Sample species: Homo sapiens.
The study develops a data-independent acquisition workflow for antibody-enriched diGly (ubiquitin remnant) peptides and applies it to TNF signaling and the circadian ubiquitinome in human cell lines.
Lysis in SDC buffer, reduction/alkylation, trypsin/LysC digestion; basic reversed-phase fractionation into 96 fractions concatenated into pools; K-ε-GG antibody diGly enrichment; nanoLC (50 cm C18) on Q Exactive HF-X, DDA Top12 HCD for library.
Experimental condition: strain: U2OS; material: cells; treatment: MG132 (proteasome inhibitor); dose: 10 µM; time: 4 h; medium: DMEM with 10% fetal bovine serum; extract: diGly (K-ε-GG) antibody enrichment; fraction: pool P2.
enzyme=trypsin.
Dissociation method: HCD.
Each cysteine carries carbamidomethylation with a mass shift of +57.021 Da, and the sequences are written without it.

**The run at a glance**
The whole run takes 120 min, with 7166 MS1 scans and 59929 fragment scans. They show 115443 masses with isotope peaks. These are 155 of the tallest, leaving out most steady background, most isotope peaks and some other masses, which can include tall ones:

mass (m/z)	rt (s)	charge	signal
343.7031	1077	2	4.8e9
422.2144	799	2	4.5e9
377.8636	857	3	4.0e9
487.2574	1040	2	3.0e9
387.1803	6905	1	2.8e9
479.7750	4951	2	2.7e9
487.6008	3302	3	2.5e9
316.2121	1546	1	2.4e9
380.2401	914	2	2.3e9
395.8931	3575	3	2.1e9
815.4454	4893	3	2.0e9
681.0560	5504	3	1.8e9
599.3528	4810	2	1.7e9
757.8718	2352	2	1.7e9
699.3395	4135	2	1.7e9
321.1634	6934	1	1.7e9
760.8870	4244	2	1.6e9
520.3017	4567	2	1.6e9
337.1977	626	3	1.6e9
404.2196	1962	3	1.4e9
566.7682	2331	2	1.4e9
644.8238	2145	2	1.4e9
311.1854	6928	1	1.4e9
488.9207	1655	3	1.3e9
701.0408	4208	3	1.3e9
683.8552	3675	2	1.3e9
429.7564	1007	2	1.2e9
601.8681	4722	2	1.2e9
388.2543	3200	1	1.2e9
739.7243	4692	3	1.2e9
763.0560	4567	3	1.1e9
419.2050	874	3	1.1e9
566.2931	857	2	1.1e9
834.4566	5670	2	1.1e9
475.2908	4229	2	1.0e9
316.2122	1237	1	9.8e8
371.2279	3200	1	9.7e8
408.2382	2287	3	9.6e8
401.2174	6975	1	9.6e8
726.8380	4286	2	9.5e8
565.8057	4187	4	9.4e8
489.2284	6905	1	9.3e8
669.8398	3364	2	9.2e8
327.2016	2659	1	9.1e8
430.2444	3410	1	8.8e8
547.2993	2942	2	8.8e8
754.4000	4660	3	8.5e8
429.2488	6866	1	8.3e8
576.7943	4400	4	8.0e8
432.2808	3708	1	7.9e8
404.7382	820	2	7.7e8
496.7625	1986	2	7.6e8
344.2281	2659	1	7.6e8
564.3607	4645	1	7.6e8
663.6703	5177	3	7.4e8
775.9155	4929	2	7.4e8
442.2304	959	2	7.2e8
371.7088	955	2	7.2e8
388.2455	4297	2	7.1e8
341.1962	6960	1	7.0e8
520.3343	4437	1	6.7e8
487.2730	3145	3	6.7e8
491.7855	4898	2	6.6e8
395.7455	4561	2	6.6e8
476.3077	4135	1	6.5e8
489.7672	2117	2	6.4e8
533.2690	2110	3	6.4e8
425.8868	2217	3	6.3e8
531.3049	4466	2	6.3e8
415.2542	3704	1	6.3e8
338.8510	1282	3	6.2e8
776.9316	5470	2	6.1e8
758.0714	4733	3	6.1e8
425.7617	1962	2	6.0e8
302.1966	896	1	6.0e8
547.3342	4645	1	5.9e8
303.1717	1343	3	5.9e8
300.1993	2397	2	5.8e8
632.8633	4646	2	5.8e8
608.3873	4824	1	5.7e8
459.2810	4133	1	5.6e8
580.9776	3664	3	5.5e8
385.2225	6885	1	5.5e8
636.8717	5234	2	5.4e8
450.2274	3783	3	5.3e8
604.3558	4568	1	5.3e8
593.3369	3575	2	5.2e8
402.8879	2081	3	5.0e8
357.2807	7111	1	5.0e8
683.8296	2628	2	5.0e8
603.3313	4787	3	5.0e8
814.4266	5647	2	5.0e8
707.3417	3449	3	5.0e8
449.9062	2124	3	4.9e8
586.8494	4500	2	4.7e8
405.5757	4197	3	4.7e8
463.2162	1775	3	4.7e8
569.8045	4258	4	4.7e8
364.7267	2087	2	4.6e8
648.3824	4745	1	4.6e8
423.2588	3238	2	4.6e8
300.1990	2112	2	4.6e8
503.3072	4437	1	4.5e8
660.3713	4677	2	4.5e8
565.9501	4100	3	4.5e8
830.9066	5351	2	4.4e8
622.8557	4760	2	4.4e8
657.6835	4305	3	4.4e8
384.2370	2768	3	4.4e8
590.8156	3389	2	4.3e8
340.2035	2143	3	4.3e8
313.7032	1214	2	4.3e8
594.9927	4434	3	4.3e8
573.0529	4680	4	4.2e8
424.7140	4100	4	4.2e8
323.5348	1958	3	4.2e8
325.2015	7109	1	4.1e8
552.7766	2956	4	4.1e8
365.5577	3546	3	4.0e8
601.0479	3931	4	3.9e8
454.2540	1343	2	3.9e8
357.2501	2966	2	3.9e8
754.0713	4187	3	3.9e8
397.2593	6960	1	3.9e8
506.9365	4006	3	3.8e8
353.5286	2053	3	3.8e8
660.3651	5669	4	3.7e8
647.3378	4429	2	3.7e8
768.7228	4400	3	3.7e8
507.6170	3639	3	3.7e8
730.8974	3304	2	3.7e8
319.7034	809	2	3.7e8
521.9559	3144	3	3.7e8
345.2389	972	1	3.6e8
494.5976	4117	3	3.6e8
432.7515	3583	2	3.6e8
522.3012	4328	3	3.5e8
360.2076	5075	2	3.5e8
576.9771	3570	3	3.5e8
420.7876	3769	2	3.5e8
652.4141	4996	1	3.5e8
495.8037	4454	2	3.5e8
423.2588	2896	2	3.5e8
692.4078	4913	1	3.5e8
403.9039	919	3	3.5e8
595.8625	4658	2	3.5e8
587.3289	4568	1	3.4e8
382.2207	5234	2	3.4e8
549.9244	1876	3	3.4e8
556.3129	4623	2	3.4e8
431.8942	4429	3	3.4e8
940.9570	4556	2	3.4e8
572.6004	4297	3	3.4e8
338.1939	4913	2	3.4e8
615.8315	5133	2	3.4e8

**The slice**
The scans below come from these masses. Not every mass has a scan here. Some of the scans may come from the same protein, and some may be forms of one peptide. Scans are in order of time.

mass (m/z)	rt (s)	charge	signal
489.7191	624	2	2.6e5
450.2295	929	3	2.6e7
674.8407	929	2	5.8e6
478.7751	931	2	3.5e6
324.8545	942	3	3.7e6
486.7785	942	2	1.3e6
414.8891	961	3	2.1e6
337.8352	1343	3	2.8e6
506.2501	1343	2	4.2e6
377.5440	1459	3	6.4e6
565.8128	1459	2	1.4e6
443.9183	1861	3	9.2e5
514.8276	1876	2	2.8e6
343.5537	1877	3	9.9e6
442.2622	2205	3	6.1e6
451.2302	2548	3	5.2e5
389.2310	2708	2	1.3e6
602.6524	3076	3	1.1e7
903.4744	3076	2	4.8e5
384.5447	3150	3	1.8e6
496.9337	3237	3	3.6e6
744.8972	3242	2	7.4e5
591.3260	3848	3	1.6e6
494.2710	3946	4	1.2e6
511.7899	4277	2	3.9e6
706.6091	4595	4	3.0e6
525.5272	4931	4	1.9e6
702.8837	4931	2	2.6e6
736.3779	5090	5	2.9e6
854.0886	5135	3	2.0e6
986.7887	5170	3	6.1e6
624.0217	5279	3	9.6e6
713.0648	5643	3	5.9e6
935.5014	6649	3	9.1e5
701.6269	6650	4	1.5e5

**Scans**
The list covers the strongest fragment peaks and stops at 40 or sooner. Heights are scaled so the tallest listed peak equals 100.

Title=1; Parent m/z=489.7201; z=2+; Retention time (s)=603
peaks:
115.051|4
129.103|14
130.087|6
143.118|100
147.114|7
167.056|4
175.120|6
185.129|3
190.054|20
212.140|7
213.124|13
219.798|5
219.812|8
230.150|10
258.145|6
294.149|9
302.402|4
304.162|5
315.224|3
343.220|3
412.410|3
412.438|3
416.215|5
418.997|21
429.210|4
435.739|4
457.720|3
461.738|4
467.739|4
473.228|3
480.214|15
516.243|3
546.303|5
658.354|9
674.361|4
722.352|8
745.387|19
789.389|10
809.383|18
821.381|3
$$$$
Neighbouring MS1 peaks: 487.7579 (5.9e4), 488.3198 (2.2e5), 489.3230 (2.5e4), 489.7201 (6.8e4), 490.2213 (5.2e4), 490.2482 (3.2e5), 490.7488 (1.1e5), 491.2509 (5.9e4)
Possible peptides:
- [Acetyl]-M[Oxidation]DNAGKER: 0.60
- other: 0.40
Identified fragments: 175.120: y1+, 304.162: y2+, 674.361: y6+, 789.389: y7+, 190.054: b1+, 457.720: precursor-CH4SO++

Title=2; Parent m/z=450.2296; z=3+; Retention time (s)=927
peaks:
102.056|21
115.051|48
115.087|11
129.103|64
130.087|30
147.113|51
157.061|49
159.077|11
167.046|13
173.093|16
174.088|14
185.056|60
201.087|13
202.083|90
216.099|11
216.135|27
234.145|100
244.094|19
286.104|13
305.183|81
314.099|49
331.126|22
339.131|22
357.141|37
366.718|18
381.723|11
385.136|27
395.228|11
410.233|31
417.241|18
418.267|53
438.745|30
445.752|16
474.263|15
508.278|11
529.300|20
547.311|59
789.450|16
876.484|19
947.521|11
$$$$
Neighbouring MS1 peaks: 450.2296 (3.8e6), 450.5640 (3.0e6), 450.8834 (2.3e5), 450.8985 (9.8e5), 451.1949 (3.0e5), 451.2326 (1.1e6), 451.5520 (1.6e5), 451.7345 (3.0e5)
Possible peptides:
- SNEAASK[GG]ELASK: 0.99
Identified fragments: 147.113: y1+, 234.145: y2+, 305.183: y3+, 418.267: y4+, 547.311: y5+, 789.450: y6+, 395.228: y6++, 876.484: y7+, 438.745: y7++, 947.521: y8+, 474.263: y8++, 202.083: b2+, 331.126: b3+, 129.103: y1-H2O+, 130.087: y1-NH3+, 216.135: y2-H2O+, 529.300: y5-H2O+, 185.056: b2-NH3+, 314.099: b3-NH3+, 385.136: b4-NH3+, 174.088: a2+, 159.077: internal AS, 173.093: internal EA-CO, 201.087: internal EA, 216.099: internal NE-CO, 244.094: internal NE, 102.056: immonium E

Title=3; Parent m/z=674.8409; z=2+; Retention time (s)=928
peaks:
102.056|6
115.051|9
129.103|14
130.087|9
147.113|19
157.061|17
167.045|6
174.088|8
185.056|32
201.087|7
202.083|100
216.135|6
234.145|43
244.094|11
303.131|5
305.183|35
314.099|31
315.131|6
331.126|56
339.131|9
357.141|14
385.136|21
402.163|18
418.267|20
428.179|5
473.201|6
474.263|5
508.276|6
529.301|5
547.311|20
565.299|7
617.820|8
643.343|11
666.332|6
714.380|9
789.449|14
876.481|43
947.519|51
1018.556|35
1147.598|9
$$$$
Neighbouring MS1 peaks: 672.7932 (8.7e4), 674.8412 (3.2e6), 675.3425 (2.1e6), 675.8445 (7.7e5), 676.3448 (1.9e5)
The same neutral mass as scan 2, at another charge and at about the same time. Recurring here: scan 2's y2+, y3+, y4+, y5+, y6+, y7+, y8+ and y8++.
Possible peptides:
- SNEAASK[GG]ELASK: 0.99
Identified fragments: 147.113: y1+, 234.145: y2+, 305.183: y3+, 418.267: y4+, 547.311: y5+, 789.449: y6+, 876.481: y7+, 947.519: y8+, 474.263: y8++, 1018.556: y9+, 1147.598: y10+, 202.083: b2+, 331.126: b3+, 402.163: b4+, 473.201: b5+, 129.103: y1-H2O+, 130.087: y1-NH3+, 216.135: y2-H2O+, 529.301: y5-H2O+, 565.299: y10-H2O++, 185.056: b2-NH3+, 314.099: b3-NH3+, 385.136: b4-NH3+, 174.088: a2+, 303.131: a3+, 666.332: precursor-NH3++, 201.087: internal EA, 244.094: internal NE, 315.131: internal NEA, 102.056: immonium E

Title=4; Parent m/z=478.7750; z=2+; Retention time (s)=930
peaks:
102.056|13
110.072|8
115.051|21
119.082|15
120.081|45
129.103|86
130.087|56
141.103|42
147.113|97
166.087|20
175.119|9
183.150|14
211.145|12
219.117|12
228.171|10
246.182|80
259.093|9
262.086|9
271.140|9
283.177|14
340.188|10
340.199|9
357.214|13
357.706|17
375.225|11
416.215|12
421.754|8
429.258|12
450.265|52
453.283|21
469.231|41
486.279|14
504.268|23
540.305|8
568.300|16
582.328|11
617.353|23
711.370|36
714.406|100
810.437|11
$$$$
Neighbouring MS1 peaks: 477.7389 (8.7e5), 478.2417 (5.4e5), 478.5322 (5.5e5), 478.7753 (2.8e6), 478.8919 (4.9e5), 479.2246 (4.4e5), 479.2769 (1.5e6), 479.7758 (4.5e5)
Possible peptides:
- K[GG]PIEEVK: 0.95
Identified fragments: 147.113: y1+, 246.182: y2+, 375.225: y3+, 504.268: y4+, 617.353: y5+, 714.406: y6+, 357.706: y6++, 340.199: b2+, 453.283: b3+, 582.328: b4+, 711.370: b5+, 810.437: b6+, 129.103: y1-H2O+, 130.087: y1-NH3+, 228.171: y2-H2O+, 357.214: y3-H2O+, 183.150: internal PI-CO, 211.145: internal PI, 259.093: internal EE, 340.188: internal PIE, 469.231: internal PIEE, 568.300: internal PIEEV, 102.056: immonium E

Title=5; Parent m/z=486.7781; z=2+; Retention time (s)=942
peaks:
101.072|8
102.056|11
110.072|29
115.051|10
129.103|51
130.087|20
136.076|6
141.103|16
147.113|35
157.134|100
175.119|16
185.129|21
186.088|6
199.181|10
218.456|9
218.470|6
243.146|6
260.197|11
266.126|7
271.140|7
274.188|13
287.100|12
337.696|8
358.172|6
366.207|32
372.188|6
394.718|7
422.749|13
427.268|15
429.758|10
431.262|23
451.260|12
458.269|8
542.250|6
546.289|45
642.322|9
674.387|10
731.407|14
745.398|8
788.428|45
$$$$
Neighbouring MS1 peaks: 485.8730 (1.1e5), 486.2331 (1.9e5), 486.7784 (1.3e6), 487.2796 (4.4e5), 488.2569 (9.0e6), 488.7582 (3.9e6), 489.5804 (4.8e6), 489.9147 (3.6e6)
Possible peptides:
- ALK[GG]DGNIK: 0.99
Identified fragments: 147.113: y1+, 260.197: y2+, 431.262: y4+, 546.289: y5+, 788.428: y6+, 394.718: y6++, 451.260: y7++, 185.129: b2+, 427.268: b3+, 129.103: y1-H2O+, 130.087: y1-NH3+, 157.134: a2+, 287.100: internal DGN, 358.172: internal K[GG]D

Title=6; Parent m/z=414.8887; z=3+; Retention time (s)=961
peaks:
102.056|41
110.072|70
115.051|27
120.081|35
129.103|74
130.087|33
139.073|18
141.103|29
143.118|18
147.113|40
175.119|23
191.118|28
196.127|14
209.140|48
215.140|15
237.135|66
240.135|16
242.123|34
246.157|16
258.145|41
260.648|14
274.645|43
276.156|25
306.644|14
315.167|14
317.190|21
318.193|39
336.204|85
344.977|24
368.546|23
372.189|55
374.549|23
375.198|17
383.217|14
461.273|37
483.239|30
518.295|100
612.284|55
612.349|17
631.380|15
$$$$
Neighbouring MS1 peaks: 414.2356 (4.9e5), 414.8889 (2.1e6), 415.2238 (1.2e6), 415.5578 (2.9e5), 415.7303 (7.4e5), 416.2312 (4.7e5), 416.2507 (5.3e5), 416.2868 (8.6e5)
Possible peptides:
- HVVM[Oxidation]ELK[GG]EK: 0.99
Identified fragments: 147.113: y1+, 276.156: y2+, 518.295: y3+, 631.380: y4+, 237.135: b2+, 336.204: b3+, 483.239: b4+, 242.123: b4++, 612.284: b5+, 306.644: b5++, 129.103: y1-H2O+, 130.087: y1-NH3+, 258.145: y2-H2O+, 318.193: b3-H2O+, 209.140: a2+, 372.189: internal K[GG]E, 102.056: immonium E, 110.072: immonium H

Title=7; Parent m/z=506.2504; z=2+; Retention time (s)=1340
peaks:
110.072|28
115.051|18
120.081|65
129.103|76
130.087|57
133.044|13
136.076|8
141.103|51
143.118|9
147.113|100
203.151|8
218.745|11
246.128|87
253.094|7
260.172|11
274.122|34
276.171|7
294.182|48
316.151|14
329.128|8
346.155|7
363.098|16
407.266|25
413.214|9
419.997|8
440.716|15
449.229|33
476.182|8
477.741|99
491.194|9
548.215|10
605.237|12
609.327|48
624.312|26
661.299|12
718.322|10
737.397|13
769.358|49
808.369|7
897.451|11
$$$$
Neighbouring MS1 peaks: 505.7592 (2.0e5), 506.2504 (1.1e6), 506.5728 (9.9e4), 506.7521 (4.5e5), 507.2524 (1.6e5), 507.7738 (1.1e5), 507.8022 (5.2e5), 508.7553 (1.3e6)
Possible peptides:
- K[GG]CSDLFK: 0.99
Identified fragments: 147.113: y1+, 294.182: y2+, 407.266: y3+, 609.327: y5+, 769.358: y6+, 605.237: b4+, 718.322: b5+, 129.103: y1-H2O+, 130.087: y1-NH3+, 276.171: y2-H2O+, 316.151: internal SDL, 363.098: internal CSD, 476.182: internal CSDL, 120.081: immonium F, 133.044: immonium C(cam)

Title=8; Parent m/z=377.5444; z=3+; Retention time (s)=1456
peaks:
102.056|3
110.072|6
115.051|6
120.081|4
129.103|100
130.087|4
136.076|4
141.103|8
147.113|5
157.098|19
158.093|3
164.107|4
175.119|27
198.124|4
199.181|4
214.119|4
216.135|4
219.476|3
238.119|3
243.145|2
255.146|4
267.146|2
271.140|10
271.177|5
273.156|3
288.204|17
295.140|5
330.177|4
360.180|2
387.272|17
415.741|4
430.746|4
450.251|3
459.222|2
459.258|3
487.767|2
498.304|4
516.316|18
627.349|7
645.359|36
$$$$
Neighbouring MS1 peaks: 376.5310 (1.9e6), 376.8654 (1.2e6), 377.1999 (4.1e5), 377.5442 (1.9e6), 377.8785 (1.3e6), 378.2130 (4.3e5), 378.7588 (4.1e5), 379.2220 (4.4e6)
Possible peptides:
- GVSK[GG]EEVIR: 0.99
Identified fragments: 175.119: y1+, 288.204: y2+, 387.272: y3+, 516.316: y4+, 645.359: y5+, 487.767: y7++, 157.098: b2+, 158.093: y1-NH3+, 271.177: y2-NH3+, 498.304: y4-H2O+, 627.349: y5-H2O+, 129.103: a2+, 216.135: a3+, 330.177: internal SK[GG], 459.222: internal SK[GG]E, 102.056: immonium E

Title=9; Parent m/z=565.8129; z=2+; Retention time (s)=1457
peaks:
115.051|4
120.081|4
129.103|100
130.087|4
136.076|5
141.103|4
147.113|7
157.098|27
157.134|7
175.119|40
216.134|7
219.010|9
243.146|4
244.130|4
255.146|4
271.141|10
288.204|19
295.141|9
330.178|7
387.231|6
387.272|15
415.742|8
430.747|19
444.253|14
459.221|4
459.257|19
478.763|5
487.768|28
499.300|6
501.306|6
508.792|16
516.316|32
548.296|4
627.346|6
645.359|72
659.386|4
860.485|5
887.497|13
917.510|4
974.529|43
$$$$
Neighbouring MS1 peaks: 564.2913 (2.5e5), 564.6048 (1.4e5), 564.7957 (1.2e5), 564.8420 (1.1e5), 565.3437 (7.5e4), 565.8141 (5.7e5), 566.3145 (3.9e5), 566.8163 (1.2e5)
Same neutral mass as scan 8, at another charge and at about the same time. Recurring here: that scan's b2+, y1+, y2+, y3+, y4+, y5+ and y7++.
Possible peptides:
- GVSK[GG]EEVIR: 0.99
Identified fragments: 175.119: y1+, 288.204: y2+, 387.272: y3+, 516.316: y4+, 645.359: y5+, 887.497: y6+, 444.253: y6++, 974.529: y7+, 487.768: y7++, 157.098: b2+, 244.130: b3+, 627.346: y5-H2O+, 129.103: a2+, 216.134: a3+, 330.178: internal SK[GG], 459.221: internal SK[GG]E

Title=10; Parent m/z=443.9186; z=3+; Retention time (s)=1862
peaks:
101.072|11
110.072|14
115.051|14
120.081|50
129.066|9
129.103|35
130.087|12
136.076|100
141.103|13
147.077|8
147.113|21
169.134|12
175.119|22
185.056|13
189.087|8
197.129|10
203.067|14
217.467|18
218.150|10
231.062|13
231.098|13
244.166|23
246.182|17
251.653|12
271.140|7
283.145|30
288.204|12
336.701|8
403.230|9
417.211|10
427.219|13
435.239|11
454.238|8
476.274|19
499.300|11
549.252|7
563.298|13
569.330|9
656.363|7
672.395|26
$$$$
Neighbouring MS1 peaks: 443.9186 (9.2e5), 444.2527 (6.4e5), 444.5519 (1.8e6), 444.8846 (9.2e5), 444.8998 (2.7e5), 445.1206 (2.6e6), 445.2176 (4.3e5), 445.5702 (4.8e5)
Possible peptides:
- SSK[GG]LQPVTEVK: 0.85
- other: 0.15
Identified fragments: 147.113: y1+, 246.182: y2+, 476.274: y4+, 672.395: y6+, 336.701: y6++, 417.211: b3+, 129.103: y1-H2O+, 130.087: y1-NH3+, 147.077: a2+, 101.072: immonium Q

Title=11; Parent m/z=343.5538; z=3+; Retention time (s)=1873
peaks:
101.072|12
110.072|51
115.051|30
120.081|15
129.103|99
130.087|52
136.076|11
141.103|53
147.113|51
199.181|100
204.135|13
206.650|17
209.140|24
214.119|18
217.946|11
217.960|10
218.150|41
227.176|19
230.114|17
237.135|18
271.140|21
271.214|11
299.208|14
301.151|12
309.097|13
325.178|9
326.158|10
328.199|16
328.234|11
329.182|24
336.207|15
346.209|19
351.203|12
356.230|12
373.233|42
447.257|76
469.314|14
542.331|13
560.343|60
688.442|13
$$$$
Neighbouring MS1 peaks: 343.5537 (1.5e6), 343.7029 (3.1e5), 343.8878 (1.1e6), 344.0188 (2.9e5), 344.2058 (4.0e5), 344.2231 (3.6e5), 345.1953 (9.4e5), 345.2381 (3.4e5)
Possible peptides:
- LLK[GG]LTQAK: 0.99
Identified fragments: 147.113: y1+, 218.150: y2+, 346.209: y3+, 447.257: y4+, 560.343: y5+, 227.176: b2+, 469.314: b3+, 129.103: y1-H2O+, 130.087: y1-NH3+, 328.199: y3-H2O+, 329.182: y3-NH3+, 542.331: y5-H2O+, 199.181: a2+, 230.114: internal TQ, 301.151: internal TQA, 328.234: internal LK[GG]-CO, 356.230: internal LK[GG], 101.072: immonium Q

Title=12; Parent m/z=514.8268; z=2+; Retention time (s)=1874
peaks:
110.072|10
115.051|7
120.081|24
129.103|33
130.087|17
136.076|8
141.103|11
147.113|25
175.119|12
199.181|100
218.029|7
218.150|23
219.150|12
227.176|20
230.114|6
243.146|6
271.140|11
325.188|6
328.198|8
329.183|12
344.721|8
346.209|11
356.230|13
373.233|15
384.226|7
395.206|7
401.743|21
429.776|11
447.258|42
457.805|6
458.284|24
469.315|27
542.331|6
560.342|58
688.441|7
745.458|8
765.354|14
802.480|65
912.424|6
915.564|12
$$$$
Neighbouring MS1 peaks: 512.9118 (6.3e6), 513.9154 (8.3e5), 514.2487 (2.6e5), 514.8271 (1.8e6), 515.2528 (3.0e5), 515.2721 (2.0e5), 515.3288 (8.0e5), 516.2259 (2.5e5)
Same neutral mass as scan 11, in a different charge state and at about the same time. The peaks in common include that scan's b2+, b3+, y1+, y2+, y3+, y4+ and y5+.
Possible peptides:
- LLK[GG]LTQAK: 0.99
Identified fragments: 147.113: y1+, 218.150: y2+, 346.209: y3+, 447.258: y4+, 560.342: y5+, 802.480: y6+, 401.743: y6++, 915.564: y7+, 458.284: y7++, 227.176: b2+, 469.315: b3+, 129.103: y1-H2O+, 130.087: y1-NH3+, 328.198: y3-H2O+, 329.183: y3-NH3+, 542.331: y5-H2O+, 199.181: a2+, 230.114: internal TQ, 356.230: internal LK[GG]

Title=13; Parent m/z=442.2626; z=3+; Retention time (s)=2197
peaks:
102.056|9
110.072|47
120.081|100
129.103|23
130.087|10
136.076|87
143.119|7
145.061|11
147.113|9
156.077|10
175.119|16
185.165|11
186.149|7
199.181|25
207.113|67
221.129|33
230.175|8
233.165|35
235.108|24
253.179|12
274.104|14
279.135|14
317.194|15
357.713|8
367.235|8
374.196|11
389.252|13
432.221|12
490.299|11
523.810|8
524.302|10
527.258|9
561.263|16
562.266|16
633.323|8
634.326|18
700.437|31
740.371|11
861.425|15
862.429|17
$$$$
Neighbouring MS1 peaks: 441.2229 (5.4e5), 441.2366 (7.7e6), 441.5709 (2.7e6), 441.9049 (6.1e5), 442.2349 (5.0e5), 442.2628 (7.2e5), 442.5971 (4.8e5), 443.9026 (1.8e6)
Possible peptides:
- FIQVHPITK[GG]K: 0.70
- other: 0.30
Identified fragments: 147.113: y1+, 389.252: y2+, 490.299: y3+, 700.437: y5+, 129.103: y1-H2O+, 130.087: y1-NH3+, 523.810: y8-H2O++, 524.302: y8-NH3++, 233.165: a2+, 110.072: immonium H, 120.081: immonium F

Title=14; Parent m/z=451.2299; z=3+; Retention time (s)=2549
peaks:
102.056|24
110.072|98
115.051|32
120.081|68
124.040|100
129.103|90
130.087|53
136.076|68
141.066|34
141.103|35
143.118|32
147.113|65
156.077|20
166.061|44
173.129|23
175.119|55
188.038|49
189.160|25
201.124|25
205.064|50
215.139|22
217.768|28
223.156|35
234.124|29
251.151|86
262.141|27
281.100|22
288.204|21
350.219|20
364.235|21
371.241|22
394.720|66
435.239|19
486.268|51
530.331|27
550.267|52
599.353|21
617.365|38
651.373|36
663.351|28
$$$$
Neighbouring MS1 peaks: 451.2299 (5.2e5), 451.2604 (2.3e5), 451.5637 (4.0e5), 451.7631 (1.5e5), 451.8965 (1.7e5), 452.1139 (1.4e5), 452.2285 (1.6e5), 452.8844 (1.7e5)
Possible peptides:
- GM[Oxidation]LEK[GG]IDM[Oxidation]IR: 0.90
Identified fragments: 175.119: y1+, 288.204: y2+, 435.239: y3+, 550.267: y4+, 663.351: y5+, 205.064: b2+, 371.241: y3-CH4SO+, 486.268: y4-CH4SO+, 599.353: y5-CH4SO+, 141.066: b2-CH4SO+, 102.056: immonium E

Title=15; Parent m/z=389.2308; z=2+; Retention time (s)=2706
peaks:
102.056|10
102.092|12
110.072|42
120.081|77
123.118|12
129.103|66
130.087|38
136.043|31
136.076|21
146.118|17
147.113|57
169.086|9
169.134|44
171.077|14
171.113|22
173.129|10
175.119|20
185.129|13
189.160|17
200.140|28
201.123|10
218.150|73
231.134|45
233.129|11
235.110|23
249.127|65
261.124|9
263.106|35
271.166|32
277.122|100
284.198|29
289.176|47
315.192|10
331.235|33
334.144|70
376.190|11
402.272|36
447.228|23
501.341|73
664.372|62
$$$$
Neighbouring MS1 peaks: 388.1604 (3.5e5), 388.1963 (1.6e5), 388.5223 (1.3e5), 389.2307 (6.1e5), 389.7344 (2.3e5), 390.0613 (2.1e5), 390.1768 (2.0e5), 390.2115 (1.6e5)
Possible peptides:
- EFGILAK: 0.80
- other: 0.20
Identified fragments: 147.113: y1+, 218.150: y2+, 331.235: y3+, 501.341: y5+, 277.122: b2+, 334.144: b3+, 447.228: b4+, 129.103: y1-H2O+, 130.087: y1-NH3+, 200.140: y2-H2O+, 201.123: y2-NH3+, 102.056: a1+, 249.127: a2+, 171.113: internal GI, 185.129: internal LA, 284.198: internal GIL, 120.081: immonium F

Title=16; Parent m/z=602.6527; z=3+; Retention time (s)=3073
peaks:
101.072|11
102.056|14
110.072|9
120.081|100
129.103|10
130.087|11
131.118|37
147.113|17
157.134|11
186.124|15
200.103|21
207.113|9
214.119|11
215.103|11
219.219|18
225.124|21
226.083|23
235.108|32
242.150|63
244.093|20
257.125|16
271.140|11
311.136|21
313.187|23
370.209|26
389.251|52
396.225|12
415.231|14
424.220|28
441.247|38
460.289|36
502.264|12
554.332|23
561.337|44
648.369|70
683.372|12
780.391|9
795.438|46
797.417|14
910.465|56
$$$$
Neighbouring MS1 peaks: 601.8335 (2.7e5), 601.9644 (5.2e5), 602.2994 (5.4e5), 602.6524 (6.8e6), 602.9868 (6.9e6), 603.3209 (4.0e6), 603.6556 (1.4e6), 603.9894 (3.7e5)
Possible peptides:
- IQQAIENVDFSTAK[GG]K: 0.99
Identified fragments: 147.113: y1+, 389.251: y2+, 460.289: y3+, 561.337: y4+, 648.369: y5+, 795.438: y6+, 910.465: y7+, 242.150: b2+, 370.209: b3+, 441.247: b4+, 554.332: b5+, 683.372: b6+, 797.417: b7+, 129.103: y1-H2O+, 130.087: y1-NH3+, 225.124: b2-NH3+, 424.220: b4-NH3+, 780.391: b7-NH3+, 186.124: internal NV-CO, 200.103: internal QA, 207.113: internal FS-CO, 214.119: internal NV, 215.103: internal VD, 226.083: internal EN-H2O, 235.108: internal FS, 244.093: internal EN, 257.125: internal QQ, 313.187: internal QAI, 415.231: internal TAK[GG], 502.264: internal STAK[GG], 101.072: immonium Q, 102.056: immonium E, 120.081: immonium F

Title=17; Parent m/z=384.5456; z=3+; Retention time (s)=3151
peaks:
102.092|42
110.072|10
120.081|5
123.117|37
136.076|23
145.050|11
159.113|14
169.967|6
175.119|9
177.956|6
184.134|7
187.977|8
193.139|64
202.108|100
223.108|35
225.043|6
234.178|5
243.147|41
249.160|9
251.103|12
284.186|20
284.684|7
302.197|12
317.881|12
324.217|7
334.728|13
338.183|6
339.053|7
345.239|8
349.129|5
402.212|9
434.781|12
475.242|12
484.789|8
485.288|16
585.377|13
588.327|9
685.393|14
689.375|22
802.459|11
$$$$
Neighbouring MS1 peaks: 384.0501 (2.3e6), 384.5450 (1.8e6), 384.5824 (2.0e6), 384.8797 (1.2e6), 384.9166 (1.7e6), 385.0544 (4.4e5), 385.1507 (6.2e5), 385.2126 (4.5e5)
Possible peptides:
- VSYLTIHYR: 0.99
Identified fragments: 175.119: y1+, 338.183: y2+, 475.242: y3+, 588.327: y4+, 689.375: y5+, 802.459: y6+, 159.113: a2+, 110.072: immonium H, 136.076: immonium Y

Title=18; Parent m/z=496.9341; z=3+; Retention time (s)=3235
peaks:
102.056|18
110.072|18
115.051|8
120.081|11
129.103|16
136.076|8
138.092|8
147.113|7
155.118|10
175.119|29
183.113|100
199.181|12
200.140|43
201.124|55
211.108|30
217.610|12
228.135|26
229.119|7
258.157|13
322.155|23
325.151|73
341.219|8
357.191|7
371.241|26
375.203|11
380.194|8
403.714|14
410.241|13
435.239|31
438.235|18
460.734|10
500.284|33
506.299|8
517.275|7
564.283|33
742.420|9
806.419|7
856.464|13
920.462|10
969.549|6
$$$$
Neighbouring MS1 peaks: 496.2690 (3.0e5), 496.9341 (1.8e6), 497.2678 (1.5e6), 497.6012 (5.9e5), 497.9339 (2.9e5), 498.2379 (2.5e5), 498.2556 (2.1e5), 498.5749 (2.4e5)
Possible peptides:
- EVNLLNK[GG]EIM[Oxidation]R: 0.99
Identified fragments: 175.119: y1+, 322.155: y2+, 435.239: y3+, 564.283: y4+, 806.419: y5+, 403.714: y5++, 920.462: y6+, 460.734: y6++, 517.275: y7++, 229.119: b2+, 258.157: y2-CH4SO+, 371.241: y3-CH4SO+, 500.284: y4-CH4SO+, 742.420: y5-CH4SO+, 856.464: y6-CH4SO+, 969.549: y7-CH4SO+, 211.108: b2-H2O+, 325.151: b3-H2O+, 438.235: b4-H2O+, 102.056: a1+, 201.124: a2+, 200.140: internal NL-CO, 228.135: internal NL, 341.219: internal NLL, 357.191: internal NK[GG]

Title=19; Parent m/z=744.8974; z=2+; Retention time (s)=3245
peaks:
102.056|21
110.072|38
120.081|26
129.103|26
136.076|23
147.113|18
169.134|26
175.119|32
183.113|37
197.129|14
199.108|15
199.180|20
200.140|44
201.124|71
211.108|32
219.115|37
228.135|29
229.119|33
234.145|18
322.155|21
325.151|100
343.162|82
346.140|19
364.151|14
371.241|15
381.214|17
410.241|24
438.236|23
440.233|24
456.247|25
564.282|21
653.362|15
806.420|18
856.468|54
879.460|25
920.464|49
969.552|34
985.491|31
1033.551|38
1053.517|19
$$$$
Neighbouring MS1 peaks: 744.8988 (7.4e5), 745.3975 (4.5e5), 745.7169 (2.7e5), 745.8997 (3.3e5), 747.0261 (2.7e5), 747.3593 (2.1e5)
The same neutral mass as scan 18, in a different charge state and at about the same time. The peaks in common include that scan's b2+, y1+, y2+, y4+, y5+ and y6+.
Possible peptides:
- EVNLLNK[GG]EIM[Oxidation]R: 0.99
Identified fragments: 175.119: y1+, 322.155: y2+, 564.282: y4+, 806.420: y5+, 920.464: y6+, 1033.551: y7+, 229.119: b2+, 343.162: b3+, 456.247: b4+, 371.241: y3-CH4SO+, 856.468: y6-CH4SO+, 969.552: y7-CH4SO+, 211.108: b2-H2O+, 325.151: b3-H2O+, 438.236: b4-H2O+, 102.056: a1+, 201.124: a2+, 200.140: internal NL-CO, 228.135: internal NL

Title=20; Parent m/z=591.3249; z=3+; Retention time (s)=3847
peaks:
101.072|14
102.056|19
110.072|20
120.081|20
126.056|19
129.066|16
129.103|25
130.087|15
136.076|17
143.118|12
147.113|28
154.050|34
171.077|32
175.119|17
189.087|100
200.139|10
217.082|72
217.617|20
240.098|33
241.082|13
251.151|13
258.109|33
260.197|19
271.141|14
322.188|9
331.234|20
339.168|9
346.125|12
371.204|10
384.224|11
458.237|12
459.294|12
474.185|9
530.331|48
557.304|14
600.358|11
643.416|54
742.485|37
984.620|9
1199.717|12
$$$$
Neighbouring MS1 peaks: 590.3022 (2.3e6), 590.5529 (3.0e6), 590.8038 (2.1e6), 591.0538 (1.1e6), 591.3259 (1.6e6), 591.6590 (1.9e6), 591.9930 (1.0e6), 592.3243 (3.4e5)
Possible peptides:
- SEEQVSGAK[GG]VIAQALK: 0.99
Identified fragments: 147.113: y1+, 260.197: y2+, 331.234: y3+, 459.294: y4+, 530.331: y5+, 643.416: y6+, 742.485: y7+, 984.620: y8+, 1199.717: y11+, 600.358: y11++, 217.082: b2+, 346.125: b3+, 474.185: b4+, 129.103: y1-H2O+, 130.087: y1-NH3+, 189.087: a2+, 129.066: internal GA, 240.098: internal EQ-H2O, 258.109: internal EQ, 271.141: internal AQA, 371.204: internal GAK[GG], 384.224: internal IAQA, 458.237: internal SGAK[GG], 101.072: immonium Q, 102.056: immonium E

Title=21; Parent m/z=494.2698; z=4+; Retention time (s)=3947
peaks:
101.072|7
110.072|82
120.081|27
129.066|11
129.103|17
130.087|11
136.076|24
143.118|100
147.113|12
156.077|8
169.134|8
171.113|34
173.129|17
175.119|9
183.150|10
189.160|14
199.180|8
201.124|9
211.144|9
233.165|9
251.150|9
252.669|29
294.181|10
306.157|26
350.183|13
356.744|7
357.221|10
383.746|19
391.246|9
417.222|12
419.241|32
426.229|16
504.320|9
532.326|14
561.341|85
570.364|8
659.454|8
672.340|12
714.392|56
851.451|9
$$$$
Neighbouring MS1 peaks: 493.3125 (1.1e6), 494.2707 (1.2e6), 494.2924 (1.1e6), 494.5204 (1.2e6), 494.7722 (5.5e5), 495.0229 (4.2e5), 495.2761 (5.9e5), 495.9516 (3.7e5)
Possible peptides:
- PAHLIVSLYEHPSINQR: 0.99
Identified fragments: 175.119: y1+, 417.222: y3+, 714.392: y6+, 851.451: y7+, 426.229: y7++, 672.340: y11++, 306.157: b3+, 419.241: b4+, 532.326: b5+, 391.246: a4+, 101.072: immonium Q, 110.072: immonium H, 136.076: immonium Y

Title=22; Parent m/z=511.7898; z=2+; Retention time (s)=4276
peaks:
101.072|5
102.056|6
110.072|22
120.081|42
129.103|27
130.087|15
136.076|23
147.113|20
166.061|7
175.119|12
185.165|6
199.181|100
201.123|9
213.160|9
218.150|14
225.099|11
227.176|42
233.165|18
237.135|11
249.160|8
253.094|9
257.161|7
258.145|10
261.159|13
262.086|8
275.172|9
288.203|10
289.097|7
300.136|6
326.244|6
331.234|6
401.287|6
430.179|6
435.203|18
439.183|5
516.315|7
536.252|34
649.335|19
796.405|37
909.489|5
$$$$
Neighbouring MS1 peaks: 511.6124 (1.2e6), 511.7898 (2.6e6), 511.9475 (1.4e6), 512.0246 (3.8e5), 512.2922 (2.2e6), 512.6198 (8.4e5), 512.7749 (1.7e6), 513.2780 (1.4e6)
Possible peptides:
- LLFLTCQK: 0.99
Identified fragments: 147.113: y1+, 275.172: y2+, 435.203: y3+, 536.252: y4+, 649.335: y5+, 796.405: y6+, 909.489: y7+, 227.176: b2+, 129.103: y1-H2O+, 130.087: y1-NH3+, 257.161: y2-H2O+, 258.145: y2-NH3+, 199.181: a2+, 233.165: internal LF-CO, 261.159: internal LF, 262.086: internal TC, 289.097: internal CQ, 101.072: immonium Q, 120.081: immonium F

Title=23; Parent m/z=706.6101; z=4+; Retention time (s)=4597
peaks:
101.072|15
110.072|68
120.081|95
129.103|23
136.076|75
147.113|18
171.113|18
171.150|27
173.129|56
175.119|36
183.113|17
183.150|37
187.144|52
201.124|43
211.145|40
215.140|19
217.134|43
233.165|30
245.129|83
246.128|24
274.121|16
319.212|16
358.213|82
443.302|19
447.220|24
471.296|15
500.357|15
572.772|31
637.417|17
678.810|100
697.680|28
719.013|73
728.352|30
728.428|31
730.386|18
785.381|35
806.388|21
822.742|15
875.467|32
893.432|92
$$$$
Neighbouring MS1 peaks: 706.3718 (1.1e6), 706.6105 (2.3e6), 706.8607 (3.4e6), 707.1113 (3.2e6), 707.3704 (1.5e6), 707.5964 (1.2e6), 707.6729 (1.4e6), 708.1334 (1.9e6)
Possible peptides:
- LPFLPTPM[Oxidation]GK[GG]GVVPDNHPYCVGAAR: 0.90
Identified fragments: 175.119: y1+, 893.432: y8+, 447.220: y8++, 572.772: y10++, 678.810: y12++, 728.352: y13++, 806.388: y15++, 719.013: y19+++, 822.742: y22+++, 211.145: b2+, 358.213: b3+, 471.296: b4+, 183.150: a2+, 443.302: a4+, 217.134: internal PF-CO, 245.129: internal PF, 110.072: immonium H, 120.081: immonium F, 136.076: immonium Y

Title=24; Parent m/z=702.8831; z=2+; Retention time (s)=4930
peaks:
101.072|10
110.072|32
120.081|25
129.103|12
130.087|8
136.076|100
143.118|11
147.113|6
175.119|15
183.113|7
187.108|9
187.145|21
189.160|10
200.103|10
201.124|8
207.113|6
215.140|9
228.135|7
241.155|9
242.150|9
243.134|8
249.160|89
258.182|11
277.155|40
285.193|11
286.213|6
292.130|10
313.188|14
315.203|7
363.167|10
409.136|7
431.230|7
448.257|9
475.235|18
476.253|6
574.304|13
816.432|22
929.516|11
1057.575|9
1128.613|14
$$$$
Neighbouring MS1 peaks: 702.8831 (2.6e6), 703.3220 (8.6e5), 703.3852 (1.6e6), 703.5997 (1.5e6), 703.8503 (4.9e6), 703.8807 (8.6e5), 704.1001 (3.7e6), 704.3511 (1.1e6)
Possible peptides: unknown

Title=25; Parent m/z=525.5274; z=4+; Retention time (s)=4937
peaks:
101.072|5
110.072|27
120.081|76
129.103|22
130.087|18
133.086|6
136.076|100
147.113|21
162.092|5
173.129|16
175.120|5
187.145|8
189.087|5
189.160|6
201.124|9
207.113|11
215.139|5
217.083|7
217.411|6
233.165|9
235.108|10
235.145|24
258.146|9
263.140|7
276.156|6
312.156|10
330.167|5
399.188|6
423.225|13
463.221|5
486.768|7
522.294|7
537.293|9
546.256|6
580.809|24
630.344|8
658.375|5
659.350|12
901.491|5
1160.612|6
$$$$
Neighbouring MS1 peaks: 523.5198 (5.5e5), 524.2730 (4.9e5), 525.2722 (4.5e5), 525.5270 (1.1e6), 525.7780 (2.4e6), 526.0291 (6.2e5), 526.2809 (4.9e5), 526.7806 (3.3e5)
Possible peptides:
- FSLDTLYVSTAK[GG]HVFEK: 0.99
Identified fragments: 147.113: y1+, 276.156: y2+, 423.225: y3+, 522.294: y4+, 659.350: y5+, 901.491: y6+, 486.768: y7++, 537.293: y8++, 1160.612: y9+, 580.809: y9++, 630.344: y10++, 235.108: b2+, 463.221: b4+, 129.103: y1-H2O+, 130.087: y1-NH3+, 258.146: y2-H2O+, 546.256: b5-H2O+, 207.113: a2+, 173.129: internal SL-CO, 187.145: internal TL-CO, 189.087: internal ST, 201.124: internal SL, 215.139: internal TL, 217.083: internal DT, 235.145: internal YV-CO, 263.140: internal YV, 312.156: internal LDT-H2O, 330.167: internal LDT, 110.072: immonium H, 120.081: immonium F, 136.076: immonium Y

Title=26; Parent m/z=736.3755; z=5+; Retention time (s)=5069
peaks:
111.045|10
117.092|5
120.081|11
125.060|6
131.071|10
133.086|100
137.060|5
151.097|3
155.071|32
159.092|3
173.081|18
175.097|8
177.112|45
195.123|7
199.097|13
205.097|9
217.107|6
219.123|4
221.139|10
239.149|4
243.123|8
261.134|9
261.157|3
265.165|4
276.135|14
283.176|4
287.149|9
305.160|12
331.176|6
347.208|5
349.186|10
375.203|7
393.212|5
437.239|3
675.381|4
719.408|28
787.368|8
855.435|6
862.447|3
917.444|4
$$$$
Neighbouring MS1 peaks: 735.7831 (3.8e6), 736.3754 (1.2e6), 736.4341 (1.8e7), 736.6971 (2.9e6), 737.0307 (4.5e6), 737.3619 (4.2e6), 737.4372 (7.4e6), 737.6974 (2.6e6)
Possible peptides:
- LGQHVPTLHPTSEELTIAGM[Oxidation]TFTTFDLGGHVQAR: 0.60
- other: 0.40
Identified fragments: 862.447: b16-NH3++, 120.081: immonium F

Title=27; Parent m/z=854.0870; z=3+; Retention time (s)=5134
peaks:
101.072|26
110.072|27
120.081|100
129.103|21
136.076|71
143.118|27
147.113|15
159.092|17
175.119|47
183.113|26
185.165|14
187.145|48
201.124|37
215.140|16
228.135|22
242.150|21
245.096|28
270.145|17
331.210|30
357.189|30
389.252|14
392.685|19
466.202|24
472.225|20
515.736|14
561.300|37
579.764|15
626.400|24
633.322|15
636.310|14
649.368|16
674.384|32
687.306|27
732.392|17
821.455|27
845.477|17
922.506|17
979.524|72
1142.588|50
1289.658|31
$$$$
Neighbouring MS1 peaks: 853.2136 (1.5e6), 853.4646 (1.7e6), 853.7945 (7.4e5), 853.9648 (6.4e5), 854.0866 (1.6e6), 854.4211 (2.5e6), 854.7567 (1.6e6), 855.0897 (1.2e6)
Possible peptides:
- NK[GG]SENPM[Oxidation]VQLFYGTFLTEGVR: 0.99
Identified fragments: 175.119: y1+, 331.210: y3+, 561.300: y5+, 674.384: y6+, 821.455: y7+, 922.506: y8+, 979.524: y9+, 1142.588: y10+, 1289.658: y11+, 357.189: b2+, 687.306: b5+, 392.685: b6++, 466.202: b7++, 515.736: b8++, 579.764: b9++, 636.310: b10++, 187.145: internal LT-CO, 215.140: internal LT, 228.135: internal VQ, 242.150: internal QL, 245.096: internal PM[Oxidation], 472.225: internal PM[Oxidation]VQ, 101.072: immonium Q, 120.081: immonium F, 136.076: immonium Y

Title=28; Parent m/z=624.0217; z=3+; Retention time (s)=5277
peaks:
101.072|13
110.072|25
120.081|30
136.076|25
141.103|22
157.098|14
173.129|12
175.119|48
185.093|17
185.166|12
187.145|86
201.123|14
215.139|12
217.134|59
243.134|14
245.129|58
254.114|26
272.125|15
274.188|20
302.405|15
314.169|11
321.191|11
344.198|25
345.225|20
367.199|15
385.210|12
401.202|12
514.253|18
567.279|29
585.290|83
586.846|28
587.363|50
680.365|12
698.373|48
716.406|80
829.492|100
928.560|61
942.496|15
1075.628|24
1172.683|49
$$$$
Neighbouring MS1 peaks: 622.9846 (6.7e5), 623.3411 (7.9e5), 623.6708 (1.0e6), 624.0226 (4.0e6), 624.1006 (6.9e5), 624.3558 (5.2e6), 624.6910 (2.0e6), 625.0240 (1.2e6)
Possible peptides:
- PSSIEAIPFVIEK[GG]AVR: 0.99
Identified fragments: 175.119: y1+, 274.188: y2+, 345.225: y3+, 587.363: y4+, 716.406: y5+, 829.492: y6+, 928.560: y7+, 1075.628: y8+, 1172.683: y9+, 586.846: y9++, 185.093: b2+, 272.125: b3+, 385.210: b4+, 514.253: b5+, 585.290: b6+, 698.373: b7+, 942.496: b9+, 254.114: b3-H2O+, 367.199: b4-H2O+, 567.279: b6-H2O+, 680.365: b7-H2O+, 157.098: a2+, 173.129: internal SI-CO, 201.123: internal SI, 215.139: internal IE-CO, 217.134: internal PF-CO, 243.134: internal IE, 245.129: internal PF, 314.169: internal IEA, 344.198: internal PFV, 401.202: internal SIEA, 120.081: immonium F

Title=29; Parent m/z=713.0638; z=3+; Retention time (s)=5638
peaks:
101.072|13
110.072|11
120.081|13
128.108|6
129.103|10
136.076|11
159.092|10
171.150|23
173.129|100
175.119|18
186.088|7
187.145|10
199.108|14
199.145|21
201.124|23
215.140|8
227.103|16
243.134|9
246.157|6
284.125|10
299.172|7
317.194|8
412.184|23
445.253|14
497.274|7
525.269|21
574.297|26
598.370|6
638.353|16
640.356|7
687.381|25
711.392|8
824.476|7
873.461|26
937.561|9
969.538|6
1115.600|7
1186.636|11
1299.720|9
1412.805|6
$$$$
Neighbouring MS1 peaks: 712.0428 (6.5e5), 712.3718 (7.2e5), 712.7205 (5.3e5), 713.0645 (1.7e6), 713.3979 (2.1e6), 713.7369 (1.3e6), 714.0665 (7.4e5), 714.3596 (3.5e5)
Possible peptides:
- TVPEGQIILAK[GG]WLEQAAR: 0.99
Identified fragments: 175.119: y1+, 246.157: y2+, 317.194: y3+, 445.253: y4+, 574.297: y5+, 687.381: y6+, 873.461: y7+, 1115.600: y8+, 1186.636: y9+, 1299.720: y10+, 1412.805: y11+, 201.124: b2+, 173.129: a2+, 186.088: internal GQ, 199.108: internal PE-CO, 215.140: internal LE-CO, 227.103: internal PE, 243.134: internal LE, 284.125: internal PEG, 299.172: internal GQI, 412.184: internal PEGQ, 525.269: internal PEGQI, 638.353: internal PEGQII, 101.072: immonium Q, 159.092: immonium W

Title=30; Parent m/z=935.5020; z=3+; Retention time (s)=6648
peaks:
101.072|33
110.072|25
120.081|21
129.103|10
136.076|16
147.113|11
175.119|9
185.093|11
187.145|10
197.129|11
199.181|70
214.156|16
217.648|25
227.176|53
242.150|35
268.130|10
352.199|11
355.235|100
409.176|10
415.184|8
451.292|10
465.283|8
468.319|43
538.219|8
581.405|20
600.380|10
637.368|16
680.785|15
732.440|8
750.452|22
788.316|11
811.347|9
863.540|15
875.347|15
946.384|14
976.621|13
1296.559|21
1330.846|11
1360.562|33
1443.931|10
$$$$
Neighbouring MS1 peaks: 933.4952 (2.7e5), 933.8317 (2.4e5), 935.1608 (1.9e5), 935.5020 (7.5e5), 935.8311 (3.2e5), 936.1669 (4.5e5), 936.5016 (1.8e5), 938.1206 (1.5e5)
Possible peptides:
- IIQILIATITHLLPSTEASSYEM[Oxidation]DK isolated at M+1: 0.99
Identified fragments: 147.113: y1+, 409.176: y3+, 538.219: y4+, 788.316: y6+, 875.347: y7+, 946.384: y8+, 1360.562: y12+, 680.785: y12++, 227.176: b2+, 355.235: b3+, 468.319: b4+, 581.405: b5+, 1330.846: b12+, 1443.931: b13+, 129.103: y1-H2O+, 811.347: y7-CH4SO+, 1296.559: y12-CH4SO+, 451.292: b4-NH3+, 600.380: b11-H2O++, 199.181: a2+, 185.093: internal PS, 214.156: internal IQ-CO, 242.150: internal IQ, 352.199: internal ITH, 415.184: internal PSTE, 465.283: internal ITHL, 101.072: immonium Q, 110.072: immonium H, 136.076: immonium Y

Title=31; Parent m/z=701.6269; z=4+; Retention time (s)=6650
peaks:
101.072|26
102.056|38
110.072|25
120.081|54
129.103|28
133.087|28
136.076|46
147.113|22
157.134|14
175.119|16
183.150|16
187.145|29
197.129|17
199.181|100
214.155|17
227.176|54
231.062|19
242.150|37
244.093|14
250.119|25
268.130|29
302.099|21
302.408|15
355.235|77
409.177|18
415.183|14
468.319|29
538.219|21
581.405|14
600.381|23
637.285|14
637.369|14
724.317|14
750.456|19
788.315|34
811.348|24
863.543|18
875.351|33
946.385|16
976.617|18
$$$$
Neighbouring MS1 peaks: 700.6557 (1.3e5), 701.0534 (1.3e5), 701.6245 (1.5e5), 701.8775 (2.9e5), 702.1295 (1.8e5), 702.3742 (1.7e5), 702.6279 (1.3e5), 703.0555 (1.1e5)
Possible peptides:
- IIQILIATITHLLPSTEASSYEM[Oxidation]DK: 0.90
Identified fragments: 147.113: y1+, 409.177: y3+, 538.219: y4+, 788.315: y6+, 875.351: y7+, 946.385: y8+, 227.176: b2+, 355.235: b3+, 468.319: b4+, 581.405: b5+, 129.103: y1-H2O+, 637.285: y5-CH4SO+, 724.317: y6-CH4SO+, 811.348: y7-CH4SO+, 600.381: b11-H2O++, 199.181: a2+, 214.155: internal IQ-CO, 242.150: internal IQ, 415.183: internal PSTE, 101.072: immonium Q, 102.056: immonium E, 110.072: immonium H, 136.076: immonium Y

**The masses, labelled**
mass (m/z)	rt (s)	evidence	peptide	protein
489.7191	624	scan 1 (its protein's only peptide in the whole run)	[Acetyl]-M[Oxidation]DNAGKER (uncertain)	NAPB, if the peptide is right (rests on one peptide)
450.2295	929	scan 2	SNEAASK[GG]ELASK	HACL1
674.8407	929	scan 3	SNEAASK[GG]ELASK	HACL1
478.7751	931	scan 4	K[GG]PIEEVK	KNTC1
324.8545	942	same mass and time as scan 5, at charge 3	ALK[GG]DGNIK	KNTC1
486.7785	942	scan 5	ALK[GG]DGNIK	KNTC1
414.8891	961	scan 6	HVVM[Oxidation]ELK[GG]EK	KNTC1
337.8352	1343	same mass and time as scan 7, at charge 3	K[GG]CSDLFK	KNTC1
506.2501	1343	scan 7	K[GG]CSDLFK	KNTC1
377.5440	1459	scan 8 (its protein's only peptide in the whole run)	GVSK[GG]EEVIR	MAF (rests on one peptide)
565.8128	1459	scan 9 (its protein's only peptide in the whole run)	GVSK[GG]EEVIR	MAF (rests on one peptide)
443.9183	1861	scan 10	SSK[GG]LQPVTEVK	RALGAPA1
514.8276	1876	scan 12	LLK[GG]LTQAK	KNTC1
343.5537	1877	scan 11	LLK[GG]LTQAK	KNTC1
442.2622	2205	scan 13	FIQVHPITK[GG]K (uncertain)	RBM12, if the peptide is right
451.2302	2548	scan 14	GM[Oxidation]LEK[GG]IDM[Oxidation]IR	RBM12
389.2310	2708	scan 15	EFGILAK (uncertain)	KNTC1, if the peptide is right
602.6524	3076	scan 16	IQQAIENVDFSTAK[GG]K	KNTC1
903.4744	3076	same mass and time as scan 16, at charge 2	IQQAIENVDFSTAK[GG]K	KNTC1
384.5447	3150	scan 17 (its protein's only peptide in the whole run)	VSYLTIHYR	RBAK (rests on one peptide)
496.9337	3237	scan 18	EVNLLNK[GG]EIM[Oxidation]R	KNTC1
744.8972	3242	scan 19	EVNLLNK[GG]EIM[Oxidation]R	KNTC1
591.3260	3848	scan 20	SEEQVSGAK[GG]VIAQALK	HACL1
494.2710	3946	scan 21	PAHLIVSLYEHPSINQR	KNTC1
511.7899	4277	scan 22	LLFLTCQK	KNTC1
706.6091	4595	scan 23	LPFLPTPM[Oxidation]GK[GG]GVVPDNHPYCVGAAR	HACL1
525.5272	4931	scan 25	FSLDTLYVSTAK[GG]HVFEK	KNTC1
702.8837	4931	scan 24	unknown	-
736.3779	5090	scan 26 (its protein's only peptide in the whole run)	LGQHVPTLHPTSEELTIAGM[Oxidation]TFTTFDLGGHVQAR (uncertain)	SAR1B, if the peptide is right (rests on one peptide)
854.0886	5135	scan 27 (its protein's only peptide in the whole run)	NK[GG]SENPM[Oxidation]VQLFYGTFLTEGVR	USP28 (rests on one peptide)
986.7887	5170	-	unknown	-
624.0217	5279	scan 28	PSSIEAIPFVIEK[GG]AVR	HACL1
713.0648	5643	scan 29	TVPEGQIILAK[GG]WLEQAAR	KNTC1
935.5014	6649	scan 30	IIQILIATITHLLPSTEASSYEM[Oxidation]DK isolated at M+1	RALGAPA1
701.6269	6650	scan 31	IIQILIATITHLLPSTEASSYEM[Oxidation]DK	RALGAPA1

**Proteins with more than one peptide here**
- Scans 2, 3, 20, 23 and 28: 4 peptides of 2-hydroxyacyl-CoA lyase 1 (HACL1, Q9UJ83). These scans cover residues 10-25, 141-156, 242-266 and 359-370 of its 578 residues.
- Scans 4, 5, 6, 7, 11, 12, 16, 18, 19, 21, 22, 25 and 29: 11 peptides of Kinetochore-associated protein 1 (KNTC1, P50748). These scans cover residues 172-186, 615-632, 853-863, 1074-1081, 1086-1092, 1102-1109, 1310-1318, 1629-1645, 1651-1658, 1769-1785 and 1908-1914 of its 2209 residues. Scan 15 may belong here too.
- Scans 10, 30 and 31: 2 peptides of Ral GTPase-activating protein subunit alpha-1 (RALGAPA1, Q6GYQ0). These scans cover residues 1361-1385 and 1484-1494 of its 2036 residues.